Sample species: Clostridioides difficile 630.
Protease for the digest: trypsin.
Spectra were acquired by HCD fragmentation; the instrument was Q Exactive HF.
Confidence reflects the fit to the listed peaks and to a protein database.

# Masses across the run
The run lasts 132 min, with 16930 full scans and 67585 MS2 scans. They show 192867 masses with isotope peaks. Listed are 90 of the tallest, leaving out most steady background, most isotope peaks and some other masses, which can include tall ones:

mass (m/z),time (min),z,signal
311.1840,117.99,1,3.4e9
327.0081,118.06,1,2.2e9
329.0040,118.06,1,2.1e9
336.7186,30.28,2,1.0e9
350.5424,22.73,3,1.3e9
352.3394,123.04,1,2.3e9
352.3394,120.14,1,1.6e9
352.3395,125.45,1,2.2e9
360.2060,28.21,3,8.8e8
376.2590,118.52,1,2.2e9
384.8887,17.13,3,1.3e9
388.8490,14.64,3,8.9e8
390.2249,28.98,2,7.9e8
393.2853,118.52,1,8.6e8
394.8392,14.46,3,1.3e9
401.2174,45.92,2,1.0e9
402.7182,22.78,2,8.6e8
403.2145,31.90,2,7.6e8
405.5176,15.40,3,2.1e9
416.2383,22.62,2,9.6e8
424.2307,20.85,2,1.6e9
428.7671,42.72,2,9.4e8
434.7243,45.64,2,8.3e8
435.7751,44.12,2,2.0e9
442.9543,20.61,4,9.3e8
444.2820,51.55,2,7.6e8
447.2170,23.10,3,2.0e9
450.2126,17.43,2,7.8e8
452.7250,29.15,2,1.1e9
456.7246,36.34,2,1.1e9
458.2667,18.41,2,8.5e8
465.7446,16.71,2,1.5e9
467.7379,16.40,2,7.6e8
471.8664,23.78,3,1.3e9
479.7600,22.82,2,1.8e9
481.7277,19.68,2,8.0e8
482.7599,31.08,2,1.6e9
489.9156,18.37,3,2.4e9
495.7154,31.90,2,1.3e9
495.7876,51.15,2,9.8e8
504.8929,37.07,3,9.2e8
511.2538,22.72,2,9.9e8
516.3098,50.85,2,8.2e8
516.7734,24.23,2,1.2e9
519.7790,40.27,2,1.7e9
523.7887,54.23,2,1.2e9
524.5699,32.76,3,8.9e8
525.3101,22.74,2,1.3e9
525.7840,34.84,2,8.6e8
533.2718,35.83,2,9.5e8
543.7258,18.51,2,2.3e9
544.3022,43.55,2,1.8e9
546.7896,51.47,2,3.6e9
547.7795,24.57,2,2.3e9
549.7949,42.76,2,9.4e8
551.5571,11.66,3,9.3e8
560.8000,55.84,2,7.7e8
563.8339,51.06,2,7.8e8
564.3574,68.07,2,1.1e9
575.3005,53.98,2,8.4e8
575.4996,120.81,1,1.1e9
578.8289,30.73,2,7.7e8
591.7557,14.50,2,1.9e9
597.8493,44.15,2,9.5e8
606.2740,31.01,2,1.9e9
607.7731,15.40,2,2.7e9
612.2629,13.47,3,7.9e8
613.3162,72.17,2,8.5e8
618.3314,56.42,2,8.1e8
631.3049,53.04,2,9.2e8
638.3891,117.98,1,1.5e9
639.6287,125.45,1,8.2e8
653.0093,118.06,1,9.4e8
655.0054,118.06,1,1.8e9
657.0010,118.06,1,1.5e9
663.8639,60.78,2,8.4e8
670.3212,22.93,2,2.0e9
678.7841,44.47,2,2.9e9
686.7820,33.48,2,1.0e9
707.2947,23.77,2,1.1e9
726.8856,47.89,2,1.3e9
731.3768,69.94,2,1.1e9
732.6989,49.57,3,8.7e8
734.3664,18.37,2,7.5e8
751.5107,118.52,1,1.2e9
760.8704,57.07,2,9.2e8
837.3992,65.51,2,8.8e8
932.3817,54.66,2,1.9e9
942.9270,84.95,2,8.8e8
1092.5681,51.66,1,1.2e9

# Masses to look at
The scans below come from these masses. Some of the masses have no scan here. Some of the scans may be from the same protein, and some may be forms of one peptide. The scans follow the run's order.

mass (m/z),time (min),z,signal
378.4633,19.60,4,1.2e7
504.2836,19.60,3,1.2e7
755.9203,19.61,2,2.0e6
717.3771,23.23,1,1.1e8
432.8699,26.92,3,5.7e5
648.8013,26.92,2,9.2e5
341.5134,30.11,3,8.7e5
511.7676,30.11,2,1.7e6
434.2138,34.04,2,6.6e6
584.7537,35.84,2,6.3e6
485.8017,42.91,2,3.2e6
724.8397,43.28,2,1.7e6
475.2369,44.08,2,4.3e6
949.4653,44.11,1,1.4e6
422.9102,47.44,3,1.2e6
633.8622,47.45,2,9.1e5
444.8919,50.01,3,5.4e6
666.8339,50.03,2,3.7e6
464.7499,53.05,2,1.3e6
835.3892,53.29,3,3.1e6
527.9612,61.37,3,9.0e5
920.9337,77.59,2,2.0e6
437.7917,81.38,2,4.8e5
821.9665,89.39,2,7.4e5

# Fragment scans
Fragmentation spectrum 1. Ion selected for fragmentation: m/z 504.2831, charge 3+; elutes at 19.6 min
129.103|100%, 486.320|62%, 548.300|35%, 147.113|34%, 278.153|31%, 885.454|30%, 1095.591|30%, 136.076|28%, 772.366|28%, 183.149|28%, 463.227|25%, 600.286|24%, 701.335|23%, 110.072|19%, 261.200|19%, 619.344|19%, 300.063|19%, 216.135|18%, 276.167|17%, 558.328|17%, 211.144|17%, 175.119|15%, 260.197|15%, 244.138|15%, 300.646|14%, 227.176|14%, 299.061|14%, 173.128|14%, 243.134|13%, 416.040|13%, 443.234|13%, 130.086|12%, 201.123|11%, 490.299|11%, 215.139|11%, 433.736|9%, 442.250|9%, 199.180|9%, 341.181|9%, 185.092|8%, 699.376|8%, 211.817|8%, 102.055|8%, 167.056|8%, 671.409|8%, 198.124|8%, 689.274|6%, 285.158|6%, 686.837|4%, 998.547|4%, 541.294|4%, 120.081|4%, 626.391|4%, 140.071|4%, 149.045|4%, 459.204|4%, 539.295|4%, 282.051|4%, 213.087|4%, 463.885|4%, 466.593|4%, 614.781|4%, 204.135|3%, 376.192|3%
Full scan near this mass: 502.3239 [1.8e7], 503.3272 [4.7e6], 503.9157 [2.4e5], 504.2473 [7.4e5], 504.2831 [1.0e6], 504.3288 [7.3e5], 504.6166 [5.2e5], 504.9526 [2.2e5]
Fragment matches: y1 at 175.12, y3 at 376.19, y4 at 463.23, y5 at 600.29, y5++ at 300.65, y6 at 701.34, y7 at 772.37, y8 at 885.45, y8++ at 443.23, y9 at 998.55, y10 at 1095.59, y10++ at 548.30, y13++ at 699.38, b2 at 201.12, b6 at 626.39, y2-H2O at 244.14, y10-H2O++ at 539.30, a2 at 173.13, immonium H at 110.07
Shortlist:
* ISSKPIIATHSNSR (0.99)
Protein: Peptidase, M19 family (CD630_35700, Q181H2)

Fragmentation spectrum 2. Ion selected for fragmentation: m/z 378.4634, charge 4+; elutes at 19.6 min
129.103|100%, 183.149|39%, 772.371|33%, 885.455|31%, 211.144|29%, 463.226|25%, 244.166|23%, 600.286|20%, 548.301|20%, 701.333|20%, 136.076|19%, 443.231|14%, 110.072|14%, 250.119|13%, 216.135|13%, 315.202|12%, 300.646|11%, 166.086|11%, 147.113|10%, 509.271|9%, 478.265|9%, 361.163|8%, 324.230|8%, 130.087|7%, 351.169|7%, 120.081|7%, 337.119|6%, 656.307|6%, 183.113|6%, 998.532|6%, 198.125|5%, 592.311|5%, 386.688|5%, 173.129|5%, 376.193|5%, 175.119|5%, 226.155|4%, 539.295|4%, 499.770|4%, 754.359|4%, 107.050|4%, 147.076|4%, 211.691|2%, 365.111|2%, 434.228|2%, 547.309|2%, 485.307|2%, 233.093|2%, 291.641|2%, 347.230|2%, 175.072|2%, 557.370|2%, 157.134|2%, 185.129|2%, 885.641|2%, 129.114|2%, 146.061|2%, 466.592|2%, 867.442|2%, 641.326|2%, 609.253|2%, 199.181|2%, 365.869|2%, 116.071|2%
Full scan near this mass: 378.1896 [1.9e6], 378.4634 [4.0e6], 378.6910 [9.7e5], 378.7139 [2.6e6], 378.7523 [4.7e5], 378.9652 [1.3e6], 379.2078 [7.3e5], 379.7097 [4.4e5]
Same neutral mass as scan 1, in a different charge state and at about the same time. The peaks in common include scan 1's y5, y5++, y6, y7, y8, y8++, y9 and y10++.
Fragment matches: y1 at 175.12, y3 at 376.19, y4 at 463.23, y5 at 600.29, y5++ at 300.65, y6 at 701.33, y6++ at 351.17, y7 at 772.37, y7++ at 386.69, y8 at 885.46, y8++ at 443.23, y9 at 998.53, y9++ at 499.77, y10++ at 548.30, y10+++ at 365.87, y13+++ at 466.59, y5-H2O++ at 291.64, y7-H2O at 754.36, y8-H2O at 867.44, y8-H2O++ at 434.23, y10-H2O++ at 539.30, b2-H2O at 183.11, a2 at 173.13, int. PII at 324.23, immonium H at 110.07, immonium R at 129.11
Shortlist:
* ISSKPIIATHSNSR (0.99)
Protein: Peptidase, M19 family (CD630_35700, Q181H2)

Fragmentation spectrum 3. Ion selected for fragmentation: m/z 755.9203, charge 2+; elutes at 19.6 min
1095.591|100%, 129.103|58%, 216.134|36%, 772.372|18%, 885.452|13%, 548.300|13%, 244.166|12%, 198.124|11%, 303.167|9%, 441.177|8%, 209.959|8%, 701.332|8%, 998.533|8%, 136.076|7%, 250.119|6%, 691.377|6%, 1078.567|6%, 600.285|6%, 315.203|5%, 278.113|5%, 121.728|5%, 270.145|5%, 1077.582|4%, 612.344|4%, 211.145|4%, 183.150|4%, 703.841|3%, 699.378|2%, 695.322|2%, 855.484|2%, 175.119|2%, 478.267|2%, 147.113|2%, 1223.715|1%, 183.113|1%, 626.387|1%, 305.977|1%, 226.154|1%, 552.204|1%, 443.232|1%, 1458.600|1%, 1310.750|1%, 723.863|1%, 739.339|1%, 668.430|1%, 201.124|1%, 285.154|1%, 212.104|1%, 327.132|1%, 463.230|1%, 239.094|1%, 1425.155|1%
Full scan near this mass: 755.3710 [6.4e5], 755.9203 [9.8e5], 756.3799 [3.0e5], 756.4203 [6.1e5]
Same neutral mass as scan 1, at another charge and at about the same time. Recurring here: scan 1's y6, y7, y8, y8++, y9, y10, y10++ and y13++.
Fragment matches: y1 at 175.12, y4 at 463.23, y5 at 600.29, y6 at 701.33, y7 at 772.37, y8 at 885.45, y8++ at 443.23, y9 at 998.53, y10 at 1095.59, y10++ at 548.30, y11++ at 612.34, y13++ at 699.38, b2 at 201.12, b6 at 626.39, y10-H2O at 1077.58, y10-NH3 at 1078.57, b2-H2O at 183.11, b3-H2O at 270.15, int. PI-CO at 183.15, int. SK-H2O at 198.12, int. PI at 211.15, int. SK at 216.13, int. KP at 226.15, int. SSK-H2O at 285.15, int. SSK at 303.17
Shortlist:
* ISSKPIIATHSNSR (0.99)
Protein: Peptidase, M19 family (CD630_35700, Q181H2)

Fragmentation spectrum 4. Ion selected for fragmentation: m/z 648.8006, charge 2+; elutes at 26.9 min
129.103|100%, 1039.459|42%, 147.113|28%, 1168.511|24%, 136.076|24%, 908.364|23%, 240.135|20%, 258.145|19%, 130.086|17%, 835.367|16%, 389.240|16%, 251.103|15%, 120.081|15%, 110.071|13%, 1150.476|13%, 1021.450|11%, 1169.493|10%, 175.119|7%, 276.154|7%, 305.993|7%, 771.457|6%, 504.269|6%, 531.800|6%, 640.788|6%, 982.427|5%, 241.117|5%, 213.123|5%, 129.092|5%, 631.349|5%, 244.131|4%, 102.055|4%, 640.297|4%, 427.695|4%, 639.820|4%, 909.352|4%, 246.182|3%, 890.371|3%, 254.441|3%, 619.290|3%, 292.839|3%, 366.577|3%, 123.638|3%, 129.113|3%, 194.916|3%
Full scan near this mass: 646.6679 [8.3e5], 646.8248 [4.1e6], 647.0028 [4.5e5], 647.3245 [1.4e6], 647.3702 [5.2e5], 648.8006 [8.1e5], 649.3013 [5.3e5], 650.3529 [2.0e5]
Fragment matches: y1 at 147.11, y2 at 276.15, y3 at 389.24, y4 at 504.27, y5 at 619.29, y7 at 835.37, y8 at 982.43, y9 at 1039.46, y10 at 1168.51, b2 at 258.15, b8 at 908.36, b9 at 1021.45, b10 at 1150.48, y1-H2O at 129.10, y1-NH3 at 130.09, b2-H2O at 240.14, b2-NH3 at 241.12, p-NH3++ at 640.30, immonium E at 102.06, immonium F at 120.08
Shortlist:
* KEGFSEDDIEK (0.99)
Protein: Peptidase, M19 family (CD630_35700, Q181H2)

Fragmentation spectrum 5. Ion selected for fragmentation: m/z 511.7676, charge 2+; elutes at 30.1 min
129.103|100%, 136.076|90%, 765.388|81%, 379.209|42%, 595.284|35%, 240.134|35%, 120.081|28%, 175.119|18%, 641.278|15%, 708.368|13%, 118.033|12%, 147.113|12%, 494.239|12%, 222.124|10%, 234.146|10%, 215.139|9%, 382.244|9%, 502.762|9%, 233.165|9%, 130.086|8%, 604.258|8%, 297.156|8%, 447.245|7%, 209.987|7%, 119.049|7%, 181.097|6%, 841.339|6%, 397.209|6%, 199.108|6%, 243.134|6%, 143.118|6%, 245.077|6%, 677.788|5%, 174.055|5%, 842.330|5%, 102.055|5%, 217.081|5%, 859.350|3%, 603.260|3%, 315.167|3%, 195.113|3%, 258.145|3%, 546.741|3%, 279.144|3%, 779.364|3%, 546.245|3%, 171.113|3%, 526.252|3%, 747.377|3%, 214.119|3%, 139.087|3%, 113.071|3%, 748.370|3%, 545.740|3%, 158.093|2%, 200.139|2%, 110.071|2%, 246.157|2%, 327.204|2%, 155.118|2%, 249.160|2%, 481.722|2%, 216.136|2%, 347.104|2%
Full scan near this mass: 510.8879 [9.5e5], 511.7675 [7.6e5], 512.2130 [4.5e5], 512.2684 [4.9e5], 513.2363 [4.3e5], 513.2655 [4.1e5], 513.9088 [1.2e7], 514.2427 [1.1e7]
Fragment matches: y1 at 175.12, y3 at 379.21, y4 at 494.24, y5 at 595.28, y6 at 708.37, y7 at 765.39, y8++ at 447.25, b2 at 258.15, b3 at 315.17, y1-NH3 at 158.09, y7-H2O at 747.38, y7-NH3 at 748.37, b2-H2O at 240.13, b3-H2O at 297.16, a1 at 102.06, p-H2O++ at 502.76, int. GL-CO at 143.12, int. GL at 171.11, int. LT at 215.14, int. TD at 217.08, immonium F at 120.08
Shortlist:
* EKGLTDFGR (0.99)
Protein: Peptidase, M19 family (CD630_35700, Q181H2)

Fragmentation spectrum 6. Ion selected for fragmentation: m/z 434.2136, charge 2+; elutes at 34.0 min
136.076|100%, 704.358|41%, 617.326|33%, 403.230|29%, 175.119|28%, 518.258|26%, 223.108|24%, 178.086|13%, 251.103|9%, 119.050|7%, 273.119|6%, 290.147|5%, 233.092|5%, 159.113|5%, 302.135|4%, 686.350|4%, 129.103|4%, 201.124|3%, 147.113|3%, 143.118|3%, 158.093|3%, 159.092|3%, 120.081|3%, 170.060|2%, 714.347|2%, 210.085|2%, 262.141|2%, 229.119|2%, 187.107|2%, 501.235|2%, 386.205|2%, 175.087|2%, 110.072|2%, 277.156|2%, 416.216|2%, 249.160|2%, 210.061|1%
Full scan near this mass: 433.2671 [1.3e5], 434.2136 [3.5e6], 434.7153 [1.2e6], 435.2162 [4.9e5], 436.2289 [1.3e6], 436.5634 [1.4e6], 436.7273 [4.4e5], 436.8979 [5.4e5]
Fragment matches: y1 at 175.12, y2 at 290.15, y3 at 403.23, y4 at 518.26, y5 at 617.33, y6 at 704.36, b2 at 251.10, y1-NH3 at 158.09, y2-NH3 at 273.12, y3-NH3 at 386.21, y4-NH3 at 501.24, y6-H2O at 686.35, b2-H2O at 233.09, a2 at 223.11, int. SV-CO at 159.11, int. SV at 187.11, int. DI-CO at 201.12, int. DI at 229.12, int. SVD at 302.14, immonium Y at 136.08
Shortlist:
* YSVDIDR (0.99)
Protein: Peptidase, M19 family (CD630_35700, Q181H2)

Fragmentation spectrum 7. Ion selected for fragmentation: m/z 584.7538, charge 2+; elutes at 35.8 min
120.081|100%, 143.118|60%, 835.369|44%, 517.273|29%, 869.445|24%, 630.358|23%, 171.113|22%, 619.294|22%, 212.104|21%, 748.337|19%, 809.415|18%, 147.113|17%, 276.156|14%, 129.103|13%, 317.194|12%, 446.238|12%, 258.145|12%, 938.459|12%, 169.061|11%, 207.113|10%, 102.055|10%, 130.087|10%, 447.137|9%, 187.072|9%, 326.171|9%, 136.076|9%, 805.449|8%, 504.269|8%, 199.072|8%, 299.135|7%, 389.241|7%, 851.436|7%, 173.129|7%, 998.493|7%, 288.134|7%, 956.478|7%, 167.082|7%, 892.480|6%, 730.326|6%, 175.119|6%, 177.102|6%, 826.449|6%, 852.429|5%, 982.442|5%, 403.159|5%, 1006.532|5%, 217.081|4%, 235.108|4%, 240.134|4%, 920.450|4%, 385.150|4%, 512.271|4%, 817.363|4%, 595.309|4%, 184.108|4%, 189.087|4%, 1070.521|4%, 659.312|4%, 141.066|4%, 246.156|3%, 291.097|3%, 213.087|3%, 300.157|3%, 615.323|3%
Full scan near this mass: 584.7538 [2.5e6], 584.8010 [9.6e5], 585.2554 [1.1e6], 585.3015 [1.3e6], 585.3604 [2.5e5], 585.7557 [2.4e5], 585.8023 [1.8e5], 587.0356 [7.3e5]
Against scan 4, this peptide measures about 128.09 Da lighter. The peaks in common include scan 4's y1, y2, y3, y4, y5, y7 and y8.
Fragment matches: y1 at 147.11, y2 at 276.16, y3 at 389.24, y4 at 504.27, y5 at 619.29, y6 at 748.34, y7 at 835.37, y8 at 982.44, b2 at 187.07, y1-H2O at 129.10, y1-NH3 at 130.09, y2-H2O at 258.15, y6-H2O at 730.33, y7-H2O at 817.36, b2-H2O at 169.06, b4-H2O at 403.16, a1 at 102.06, int. SE-CO at 189.09, int. SE-H2O at 199.07, int. FS-CO at 207.11, int. SE at 217.08, int. FS at 235.11, int. SEDD at 447.14, immonium F at 120.08
Shortlist:
* EGFSEDDIEK (0.99)
Protein: Peptidase, M19 family (CD630_35700, Q181H2)

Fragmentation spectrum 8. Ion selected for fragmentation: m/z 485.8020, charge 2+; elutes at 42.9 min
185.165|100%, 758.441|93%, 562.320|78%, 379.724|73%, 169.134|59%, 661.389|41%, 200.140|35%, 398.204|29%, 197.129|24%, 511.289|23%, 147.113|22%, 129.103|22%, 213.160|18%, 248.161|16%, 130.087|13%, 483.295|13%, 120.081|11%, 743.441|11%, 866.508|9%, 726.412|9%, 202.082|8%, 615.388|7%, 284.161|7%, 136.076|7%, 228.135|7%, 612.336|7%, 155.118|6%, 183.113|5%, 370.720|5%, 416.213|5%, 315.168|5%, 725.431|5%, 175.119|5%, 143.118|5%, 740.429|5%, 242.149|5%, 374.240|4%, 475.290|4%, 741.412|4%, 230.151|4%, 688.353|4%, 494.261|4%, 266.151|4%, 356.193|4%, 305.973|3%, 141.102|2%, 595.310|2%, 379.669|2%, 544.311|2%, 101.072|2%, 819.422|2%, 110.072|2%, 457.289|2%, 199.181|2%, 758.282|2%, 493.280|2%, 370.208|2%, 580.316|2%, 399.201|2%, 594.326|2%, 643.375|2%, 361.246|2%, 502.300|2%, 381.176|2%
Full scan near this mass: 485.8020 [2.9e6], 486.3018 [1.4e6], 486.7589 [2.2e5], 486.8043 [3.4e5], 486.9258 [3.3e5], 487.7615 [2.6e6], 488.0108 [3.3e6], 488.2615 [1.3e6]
Fragment matches: y1 at 147.11, y2 at 248.16, y3 at 361.25, y4 at 475.29, y5 at 562.32, y6 at 661.39, y7 at 758.44, y7++ at 379.72, b2 at 213.16, y1-H2O at 129.10, y1-NH3 at 130.09, y2-H2O at 230.15, y5-H2O at 544.31, y6-H2O at 643.38, y7-H2O at 740.43, y7-NH3 at 741.41, y7-H2O++ at 370.72, a2 at 185.17, int. PV-CO at 169.13, int. PV at 197.13, int. SN at 202.08, int. PVS-H2O at 266.15, int. PVS at 284.16, int. SNI at 315.17, int. PVSN at 398.20, int. SNIT at 416.21, int. PVSNI at 511.29, int. PVSNIT at 612.34
Shortlist:
* VIPVSNITK (0.99)
Protein: Small ribosomal subunit biogenesis GTPase RsgA (cpgA, A0A069AJS8)
Another precursor seems to contribute: NIQLQNLK [z=2] - b2 at 228.14, b3 at 356.19, y3 at 374.24, y4 at 502.30, y5 at 615.39, y6 at 743.44

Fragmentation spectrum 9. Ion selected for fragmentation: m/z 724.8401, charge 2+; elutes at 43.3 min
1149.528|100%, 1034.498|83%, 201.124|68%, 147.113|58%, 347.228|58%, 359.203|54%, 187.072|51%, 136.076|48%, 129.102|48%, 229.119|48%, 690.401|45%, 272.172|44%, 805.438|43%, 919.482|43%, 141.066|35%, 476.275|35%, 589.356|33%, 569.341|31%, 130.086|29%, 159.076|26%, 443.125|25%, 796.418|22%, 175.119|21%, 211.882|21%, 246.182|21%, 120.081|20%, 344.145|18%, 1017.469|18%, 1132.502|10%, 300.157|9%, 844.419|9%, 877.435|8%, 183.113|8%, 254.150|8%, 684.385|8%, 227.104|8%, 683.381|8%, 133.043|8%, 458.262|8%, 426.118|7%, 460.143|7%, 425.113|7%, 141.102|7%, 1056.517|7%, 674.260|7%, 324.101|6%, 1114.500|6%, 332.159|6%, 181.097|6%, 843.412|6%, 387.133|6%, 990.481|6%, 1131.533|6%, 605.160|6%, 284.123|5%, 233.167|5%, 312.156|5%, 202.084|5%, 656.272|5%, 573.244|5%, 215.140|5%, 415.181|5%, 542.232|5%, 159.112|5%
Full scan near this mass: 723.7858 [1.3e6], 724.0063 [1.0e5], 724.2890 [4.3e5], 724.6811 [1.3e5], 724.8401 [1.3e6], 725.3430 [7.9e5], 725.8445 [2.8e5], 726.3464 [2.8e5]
Fragment matches: y1 at 147.11, y2 at 246.18, y3 at 347.23, y4 at 476.28, y5 at 589.36, y6 at 690.40, y7 at 805.44, y8 at 919.48, y9 at 1034.50, y10 at 1149.53, b2 at 187.07, b3 at 300.16, b4 at 415.18, y1-H2O at 129.10, y1-NH3 at 130.09, y4-H2O at 458.26, y9-NH3 at 1017.47, y10-H2O at 1131.53, y10-NH3 at 1132.50, a2 at 159.08, int. TV-H2O at 183.11, int. TV at 201.12, int. TL at 215.14, int. DL at 229.12, int. DLD at 344.15
Shortlist:
* ADLDDNDTLETVK (0.99)
Protein: Small ribosomal subunit biogenesis GTPase RsgA (cpgA, A0A069AJS8)

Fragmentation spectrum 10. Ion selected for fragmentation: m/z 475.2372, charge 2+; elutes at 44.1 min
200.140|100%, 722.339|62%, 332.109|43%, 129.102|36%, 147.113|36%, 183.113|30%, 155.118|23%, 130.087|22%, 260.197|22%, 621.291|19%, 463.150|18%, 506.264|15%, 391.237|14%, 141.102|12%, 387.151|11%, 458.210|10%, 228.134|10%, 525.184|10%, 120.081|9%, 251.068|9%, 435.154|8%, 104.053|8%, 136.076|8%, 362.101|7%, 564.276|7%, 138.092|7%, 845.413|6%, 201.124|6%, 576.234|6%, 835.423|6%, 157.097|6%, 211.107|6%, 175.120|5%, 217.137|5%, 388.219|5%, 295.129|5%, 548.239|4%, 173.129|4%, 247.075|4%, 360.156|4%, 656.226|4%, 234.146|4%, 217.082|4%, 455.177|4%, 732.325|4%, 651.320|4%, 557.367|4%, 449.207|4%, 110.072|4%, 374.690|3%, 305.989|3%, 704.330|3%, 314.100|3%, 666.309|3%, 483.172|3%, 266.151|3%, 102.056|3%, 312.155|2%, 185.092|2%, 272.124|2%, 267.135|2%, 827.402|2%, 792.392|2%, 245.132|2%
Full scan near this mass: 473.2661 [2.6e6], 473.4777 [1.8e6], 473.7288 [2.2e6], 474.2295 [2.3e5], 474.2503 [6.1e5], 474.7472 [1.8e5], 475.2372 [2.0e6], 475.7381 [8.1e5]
Fragment matches: y1 at 147.11, y2 at 260.20, y3 at 391.24, y4 at 506.26, y5 at 621.29, y6 at 722.34, y7 at 835.42, b2 at 228.13, y1-H2O at 129.10, y1-NH3 at 130.09, y6-H2O at 704.33, b2-NH3 at 211.11, b3-NH3 at 312.16, a2 at 200.14, int. TD at 217.08, int. MI-CO at 217.14, int. MI at 245.13, int. DM at 247.08, int. TDD-H2O at 314.10, int. TDD at 332.11, int. DMI at 360.16, int. DDM at 362.10, int. TDDM at 463.15, immonium M at 104.05
Shortlist:
* NLTDDMIK (0.99)
Protein: Peptidase, M19 family (CD630_35700, Q181H2)

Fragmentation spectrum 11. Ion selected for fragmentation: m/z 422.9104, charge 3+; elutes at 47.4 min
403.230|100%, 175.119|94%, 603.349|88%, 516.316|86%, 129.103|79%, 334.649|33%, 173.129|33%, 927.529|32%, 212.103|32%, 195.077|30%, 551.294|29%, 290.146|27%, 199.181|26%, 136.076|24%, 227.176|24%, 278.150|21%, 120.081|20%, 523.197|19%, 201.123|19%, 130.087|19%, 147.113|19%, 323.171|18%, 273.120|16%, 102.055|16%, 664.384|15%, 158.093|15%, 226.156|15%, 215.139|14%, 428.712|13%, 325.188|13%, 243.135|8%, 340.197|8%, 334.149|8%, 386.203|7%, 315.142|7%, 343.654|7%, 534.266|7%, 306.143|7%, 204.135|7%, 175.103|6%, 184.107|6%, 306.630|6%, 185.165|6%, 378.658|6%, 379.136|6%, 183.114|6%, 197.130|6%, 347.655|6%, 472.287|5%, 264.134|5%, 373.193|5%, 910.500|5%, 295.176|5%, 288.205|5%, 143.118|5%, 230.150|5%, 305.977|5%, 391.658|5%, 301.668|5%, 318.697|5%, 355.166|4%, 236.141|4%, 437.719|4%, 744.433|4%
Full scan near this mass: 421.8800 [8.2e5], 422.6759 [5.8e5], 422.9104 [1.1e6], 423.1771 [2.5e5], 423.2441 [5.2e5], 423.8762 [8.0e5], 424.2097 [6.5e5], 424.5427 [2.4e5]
Fragment matches: y1 at 175.12, y2 at 290.15, y3 at 403.23, y4 at 516.32, y5 at 603.35, y8 at 927.53, b2 at 212.10, b3 at 340.20, b5 at 551.29, b6 at 664.38, y1-NH3 at 158.09, y2-NH3 at 273.12, y3-NH3 at 386.20, y8-NH3 at 910.50, b2-NH3 at 195.08, b3-NH3 at 323.17, b5-NH3 at 534.27, a2 at 184.11, int. LS-CO at 173.13, int. LS-H2O at 183.11, int. LL-CO at 199.18, int. LS at 201.12, int. PK at 226.16, int. LL at 227.18, int. PNL at 325.19
Shortlist:
* NPKPNLSLLDR (0.99)
Protein: Small ribosomal subunit biogenesis GTPase RsgA (cpgA, A0A069AJS8)

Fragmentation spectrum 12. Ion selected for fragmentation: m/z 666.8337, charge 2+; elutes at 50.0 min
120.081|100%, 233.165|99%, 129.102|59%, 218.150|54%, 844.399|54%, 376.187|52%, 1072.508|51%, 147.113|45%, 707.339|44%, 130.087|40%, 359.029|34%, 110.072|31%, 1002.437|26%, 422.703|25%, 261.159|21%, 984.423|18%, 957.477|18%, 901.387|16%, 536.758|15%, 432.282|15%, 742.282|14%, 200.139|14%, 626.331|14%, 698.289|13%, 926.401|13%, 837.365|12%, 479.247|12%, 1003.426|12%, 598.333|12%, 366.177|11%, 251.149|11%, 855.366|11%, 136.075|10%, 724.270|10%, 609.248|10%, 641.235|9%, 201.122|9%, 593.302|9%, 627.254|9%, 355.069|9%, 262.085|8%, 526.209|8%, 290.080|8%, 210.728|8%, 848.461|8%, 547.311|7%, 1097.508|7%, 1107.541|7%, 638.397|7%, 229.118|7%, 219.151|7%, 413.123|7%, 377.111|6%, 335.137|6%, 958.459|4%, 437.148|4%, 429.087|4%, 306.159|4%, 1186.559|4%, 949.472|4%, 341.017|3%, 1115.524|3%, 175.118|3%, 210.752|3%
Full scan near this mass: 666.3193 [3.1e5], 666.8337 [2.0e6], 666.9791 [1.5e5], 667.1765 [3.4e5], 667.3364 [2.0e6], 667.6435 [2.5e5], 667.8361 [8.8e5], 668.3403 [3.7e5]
Fragment matches: y1 at 147.11, y2 at 218.15, y4 at 432.28, y5 at 547.31, y6 at 707.34, y7 at 844.40, y7++ at 422.70, y8 at 957.48, y8++ at 479.25, y9 at 1072.51, y9++ at 536.76, y10++ at 593.30, b2 at 261.16, b3 at 376.19, b5 at 626.33, b7 at 901.39, b8 at 1002.44, b9 at 1115.52, b10 at 1186.56, y1-H2O at 129.10, y1-NH3 at 130.09, y2-H2O at 200.14, y2-NH3 at 201.12, b8-H2O at 984.42, b9-H2O at 1097.51, a2 at 233.17, a5 at 598.33, int. ID at 229.12, int. LH at 251.15, int. DLH at 366.18, int. C[+57.0215]DT at 377.11, int. HC[+57.0215]D at 413.12, int. DLHC[+57.0215] at 526.21, immonium H at 110.07, immonium F at 120.08
Shortlist:
* FIDLHC[+57.0215]DTIAK (0.99)
Protein: Peptidase, M19 family (CD630_35700, Q181H2)

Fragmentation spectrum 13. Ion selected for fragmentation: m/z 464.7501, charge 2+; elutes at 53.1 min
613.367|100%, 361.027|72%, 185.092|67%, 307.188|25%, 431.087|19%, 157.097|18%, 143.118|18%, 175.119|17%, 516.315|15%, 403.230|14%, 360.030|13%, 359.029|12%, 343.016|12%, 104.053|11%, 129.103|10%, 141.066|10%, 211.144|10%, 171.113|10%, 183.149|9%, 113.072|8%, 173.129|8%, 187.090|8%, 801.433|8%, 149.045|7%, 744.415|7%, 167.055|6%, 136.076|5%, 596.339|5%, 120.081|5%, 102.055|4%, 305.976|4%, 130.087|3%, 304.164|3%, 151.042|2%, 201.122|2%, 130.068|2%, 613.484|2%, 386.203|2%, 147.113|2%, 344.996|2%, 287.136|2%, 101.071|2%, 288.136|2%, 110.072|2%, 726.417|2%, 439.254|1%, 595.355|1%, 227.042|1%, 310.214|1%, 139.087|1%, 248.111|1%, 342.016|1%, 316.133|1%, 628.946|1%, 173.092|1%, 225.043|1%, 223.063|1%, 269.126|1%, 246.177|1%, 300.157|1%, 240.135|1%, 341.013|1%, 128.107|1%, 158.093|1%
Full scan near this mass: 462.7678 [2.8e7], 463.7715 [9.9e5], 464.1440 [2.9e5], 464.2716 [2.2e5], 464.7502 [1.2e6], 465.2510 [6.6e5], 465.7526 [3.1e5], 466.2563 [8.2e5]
Fragment matches: no ion series assigned
Shortlist: none found

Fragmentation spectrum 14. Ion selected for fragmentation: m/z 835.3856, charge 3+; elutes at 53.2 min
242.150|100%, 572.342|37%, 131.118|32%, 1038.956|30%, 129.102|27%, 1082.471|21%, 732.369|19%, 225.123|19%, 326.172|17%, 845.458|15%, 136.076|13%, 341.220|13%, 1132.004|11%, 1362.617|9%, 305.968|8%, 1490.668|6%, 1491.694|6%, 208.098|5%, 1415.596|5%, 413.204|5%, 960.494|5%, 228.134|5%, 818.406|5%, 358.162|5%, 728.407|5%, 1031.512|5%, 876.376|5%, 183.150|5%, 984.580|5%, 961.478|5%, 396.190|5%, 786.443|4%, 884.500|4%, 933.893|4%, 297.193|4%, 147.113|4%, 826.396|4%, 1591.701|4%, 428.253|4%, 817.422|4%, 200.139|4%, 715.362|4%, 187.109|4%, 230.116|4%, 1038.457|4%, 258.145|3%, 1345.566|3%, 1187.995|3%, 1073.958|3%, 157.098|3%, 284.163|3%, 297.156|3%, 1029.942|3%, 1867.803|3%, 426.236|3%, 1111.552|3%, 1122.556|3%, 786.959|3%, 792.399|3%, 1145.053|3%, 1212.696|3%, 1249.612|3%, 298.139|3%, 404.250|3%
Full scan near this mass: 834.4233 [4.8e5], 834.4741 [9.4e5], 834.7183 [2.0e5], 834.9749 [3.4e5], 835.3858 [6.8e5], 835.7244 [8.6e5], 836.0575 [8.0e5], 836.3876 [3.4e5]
Fragment matches: no ion series assigned
Shortlist: unknown

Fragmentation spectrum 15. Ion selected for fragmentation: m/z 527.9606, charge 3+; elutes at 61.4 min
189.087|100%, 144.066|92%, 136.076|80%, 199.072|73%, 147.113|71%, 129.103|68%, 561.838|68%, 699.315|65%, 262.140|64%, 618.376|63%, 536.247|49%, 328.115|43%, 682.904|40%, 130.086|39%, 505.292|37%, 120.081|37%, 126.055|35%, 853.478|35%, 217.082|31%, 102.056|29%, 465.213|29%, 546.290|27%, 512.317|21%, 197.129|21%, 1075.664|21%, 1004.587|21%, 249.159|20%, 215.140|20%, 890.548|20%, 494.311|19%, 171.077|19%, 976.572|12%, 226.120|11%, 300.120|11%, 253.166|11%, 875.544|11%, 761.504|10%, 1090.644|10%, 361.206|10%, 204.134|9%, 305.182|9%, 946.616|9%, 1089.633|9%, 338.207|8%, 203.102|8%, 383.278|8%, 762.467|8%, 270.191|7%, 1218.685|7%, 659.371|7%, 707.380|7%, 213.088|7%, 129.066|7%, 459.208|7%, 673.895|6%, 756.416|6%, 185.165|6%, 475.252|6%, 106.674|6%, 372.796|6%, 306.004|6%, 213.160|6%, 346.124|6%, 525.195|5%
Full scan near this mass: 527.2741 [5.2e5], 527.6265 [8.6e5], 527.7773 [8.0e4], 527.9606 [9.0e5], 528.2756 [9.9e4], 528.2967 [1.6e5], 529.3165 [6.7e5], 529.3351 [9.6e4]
Fragment matches: y1 at 147.11, y2 at 262.14, y3 at 361.21, y4 at 475.25, y5 at 546.29, y6 at 659.37, y7 at 756.42, y8 at 853.48, y9++ at 505.29, y10++ at 561.84, y11++ at 618.38, y12++ at 682.90, b2 at 217.08, b3 at 346.12, b4 at 459.21, y1-H2O at 129.10, y1-NH3 at 130.09, y12-H2O++ at 673.90, b2-H2O at 199.07, b3-H2O at 328.12, a2 at 189.09, int. IR at 270.19, int. LIR at 383.28, int. ELIR at 512.32, immonium E at 102.06
Shortlist:
* DTELIRPPIANVDK as its M+1 isotope (0.99)
Protein: Small ribosomal subunit biogenesis GTPase RsgA (cpgA, A0A069AJS8)

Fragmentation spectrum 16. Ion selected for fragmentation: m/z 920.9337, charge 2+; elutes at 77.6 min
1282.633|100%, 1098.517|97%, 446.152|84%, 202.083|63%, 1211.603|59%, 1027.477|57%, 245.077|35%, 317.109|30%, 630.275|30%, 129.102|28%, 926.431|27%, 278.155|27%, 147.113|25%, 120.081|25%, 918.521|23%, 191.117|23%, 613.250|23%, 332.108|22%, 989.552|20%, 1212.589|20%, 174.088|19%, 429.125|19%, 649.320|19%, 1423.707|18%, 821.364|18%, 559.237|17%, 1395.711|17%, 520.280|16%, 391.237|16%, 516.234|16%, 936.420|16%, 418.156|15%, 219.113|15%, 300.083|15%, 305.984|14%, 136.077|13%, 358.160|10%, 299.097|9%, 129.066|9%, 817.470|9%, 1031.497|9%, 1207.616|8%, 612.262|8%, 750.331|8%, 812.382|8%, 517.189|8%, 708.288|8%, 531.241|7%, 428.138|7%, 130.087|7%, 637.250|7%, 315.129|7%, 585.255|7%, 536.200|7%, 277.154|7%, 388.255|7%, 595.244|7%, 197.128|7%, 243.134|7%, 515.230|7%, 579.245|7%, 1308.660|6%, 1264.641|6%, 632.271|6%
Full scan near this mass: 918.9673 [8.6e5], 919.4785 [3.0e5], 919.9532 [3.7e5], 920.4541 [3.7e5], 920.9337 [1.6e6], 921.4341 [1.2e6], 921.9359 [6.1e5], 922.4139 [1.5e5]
Fragment matches: y1 at 147.11, y2 at 278.16, y3 at 391.24, y4 at 520.28, y5 at 649.32, y6 at 812.38, y7 at 926.43, y8 at 1027.48, y9 at 1098.52, y10 at 1211.60, y11 at 1282.63, y12 at 1395.71, b2 at 202.08, b3 at 317.11, b4 at 446.15, b5 at 559.24, b6 at 630.28, y1-H2O at 129.10, y1-NH3 at 130.09, b3-H2O at 299.10, b3-NH3 at 300.08, b4-H2O at 428.14, b4-NH3 at 429.13, b6-H2O at 612.26, b6-NH3 at 613.25, a2 at 174.09, a4 at 418.16, a5 at 531.24, int. EI at 243.13, int. DE at 245.08, int. SDE at 332.11, int. DEI at 358.16, int. NYEE at 536.20, immonium Y at 136.08
Shortlist:
* NSDEIALATNYEEIMK (0.99)
Protein: Peptidase, M19 family (CD630_35700, Q181H2)

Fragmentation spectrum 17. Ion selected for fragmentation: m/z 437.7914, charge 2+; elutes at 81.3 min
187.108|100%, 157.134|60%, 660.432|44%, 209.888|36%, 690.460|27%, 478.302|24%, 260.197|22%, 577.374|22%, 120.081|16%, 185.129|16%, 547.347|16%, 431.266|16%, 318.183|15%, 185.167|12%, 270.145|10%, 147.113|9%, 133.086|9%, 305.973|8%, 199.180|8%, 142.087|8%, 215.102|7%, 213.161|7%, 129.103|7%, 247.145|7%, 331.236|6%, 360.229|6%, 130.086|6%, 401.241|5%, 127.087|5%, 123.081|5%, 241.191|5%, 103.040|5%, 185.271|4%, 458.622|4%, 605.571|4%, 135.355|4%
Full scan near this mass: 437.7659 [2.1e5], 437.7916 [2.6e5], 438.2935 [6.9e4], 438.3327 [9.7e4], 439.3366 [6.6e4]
Fragment matches: y1 at 147.11, y2 at 260.20, y3 at 331.24, y4 at 478.30, y5 at 577.37, y6 at 690.46, b2 at 185.13, y1-H2O at 129.10, y1-NH3 at 130.09, a2 at 157.13, int. VFA at 318.18, int. IVF at 360.23, int. IVFA at 431.27, immonium F at 120.08
Shortlist:
* ALIVFAIK (0.98)
Protein: Small ribosomal subunit biogenesis GTPase RsgA (cpgA, A0A069AJS8)

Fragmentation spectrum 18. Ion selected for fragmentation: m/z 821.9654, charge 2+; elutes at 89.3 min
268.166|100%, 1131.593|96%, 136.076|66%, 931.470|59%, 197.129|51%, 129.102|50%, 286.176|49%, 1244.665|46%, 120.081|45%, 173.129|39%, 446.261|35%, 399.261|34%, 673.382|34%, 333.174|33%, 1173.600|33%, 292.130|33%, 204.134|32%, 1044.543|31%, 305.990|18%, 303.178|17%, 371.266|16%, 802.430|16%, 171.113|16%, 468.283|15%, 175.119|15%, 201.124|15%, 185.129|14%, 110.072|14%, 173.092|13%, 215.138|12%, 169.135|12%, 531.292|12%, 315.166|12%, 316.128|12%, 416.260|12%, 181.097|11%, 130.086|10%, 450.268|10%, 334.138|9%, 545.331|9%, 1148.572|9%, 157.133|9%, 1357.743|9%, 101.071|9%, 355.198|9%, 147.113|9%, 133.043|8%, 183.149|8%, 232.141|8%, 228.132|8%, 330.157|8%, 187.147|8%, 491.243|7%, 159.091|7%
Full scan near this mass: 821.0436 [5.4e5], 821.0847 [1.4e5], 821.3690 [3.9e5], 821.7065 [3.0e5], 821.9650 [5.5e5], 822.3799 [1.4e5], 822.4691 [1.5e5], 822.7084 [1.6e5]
Fragment matches: y1 at 147.11, y2 at 204.13, y3 at 333.17, y4 at 446.26, y5 at 545.33, y7 at 673.38, y8 at 802.43, y9 at 931.47, y10 at 1044.54, y11 at 1131.59, y12 at 1244.67, y13 at 1357.74, b2 at 215.14, b3 at 286.18, b4 at 399.26, y1-H2O at 129.10, y1-NH3 at 130.09, y3-H2O at 315.17, b2-H2O at 197.13, b3-H2O at 268.17, a2 at 187.15, a4 at 371.27, int. AL-CO at 157.13, int. AV at 171.11, int. TA at 173.09, int. LS-CO at 173.13, int. AL at 185.13, int. LS at 201.12, int. GAV at 228.13
Shortlist:
* LTALLSIEEGAVLEGK (0.99)
Protein: Peptidase, M19 family (CD630_35700, Q181H2)

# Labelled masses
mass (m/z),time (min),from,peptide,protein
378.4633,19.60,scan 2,ISSKPIIATHSNSR,"Peptidase, M19 family (Q181H2)"
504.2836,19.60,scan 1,ISSKPIIATHSNSR,"Peptidase, M19 family (Q181H2)"
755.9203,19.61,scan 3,ISSKPIIATHSNSR,"Peptidase, M19 family (Q181H2)"
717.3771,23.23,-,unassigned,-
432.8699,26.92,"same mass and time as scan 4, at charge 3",KEGFSEDDIEK,"Peptidase, M19 family (Q181H2)"
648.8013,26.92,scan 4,KEGFSEDDIEK,"Peptidase, M19 family (Q181H2)"
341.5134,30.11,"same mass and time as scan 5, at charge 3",EKGLTDFGR,"Peptidase, M19 family (Q181H2)"
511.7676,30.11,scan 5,EKGLTDFGR,"Peptidase, M19 family (Q181H2)"
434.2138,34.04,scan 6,YSVDIDR,"Peptidase, M19 family (Q181H2)"
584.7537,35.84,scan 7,EGFSEDDIEK,"Peptidase, M19 family (Q181H2)"
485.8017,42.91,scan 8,VIPVSNITK,cpgA
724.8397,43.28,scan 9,ADLDDNDTLETVK,cpgA
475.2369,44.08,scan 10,NLTDDMIK,"Peptidase, M19 family (Q181H2)"
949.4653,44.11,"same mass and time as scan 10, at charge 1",NLTDDMIK,"Peptidase, M19 family (Q181H2)"
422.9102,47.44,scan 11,NPKPNLSLLDR,cpgA
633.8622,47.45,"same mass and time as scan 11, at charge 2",NPKPNLSLLDR,cpgA
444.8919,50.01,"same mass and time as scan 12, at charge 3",FIDLHC[+57.0215]DTIAK,"Peptidase, M19 family (Q181H2)"
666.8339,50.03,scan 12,FIDLHC[+57.0215]DTIAK,"Peptidase, M19 family (Q181H2)"
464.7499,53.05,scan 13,unassigned,-
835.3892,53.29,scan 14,unassigned,-
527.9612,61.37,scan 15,DTELIRPPIANVDK as its M+1 isotope,cpgA
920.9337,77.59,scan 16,NSDEIALATNYEEIMK,"Peptidase, M19 family (Q181H2)"
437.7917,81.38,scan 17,ALIVFAIK,cpgA
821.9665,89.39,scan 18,LTALLSIEEGAVLEGK,"Peptidase, M19 family (Q181H2)"

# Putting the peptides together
- Scans 1, 2, 3, 4, 5, 6, 7, 10, 12, 16 and 18: 9 peptides of Peptidase, M19 family (CD630_35700, Q181H2). These scans cover residues 3-13, 28-34, 75-90, 97-112, 148-156, 185-198, 206-213 and 288-298 of its 312 residues.
- Scans 8, 9, 11, 15 and 17: 5 peptides of Small ribosomal subunit biogenesis GTPase RsgA (cpgA, A0A069AJS8). These scans cover residues 65-97, 116-128 and 138-146 of its 294 residues.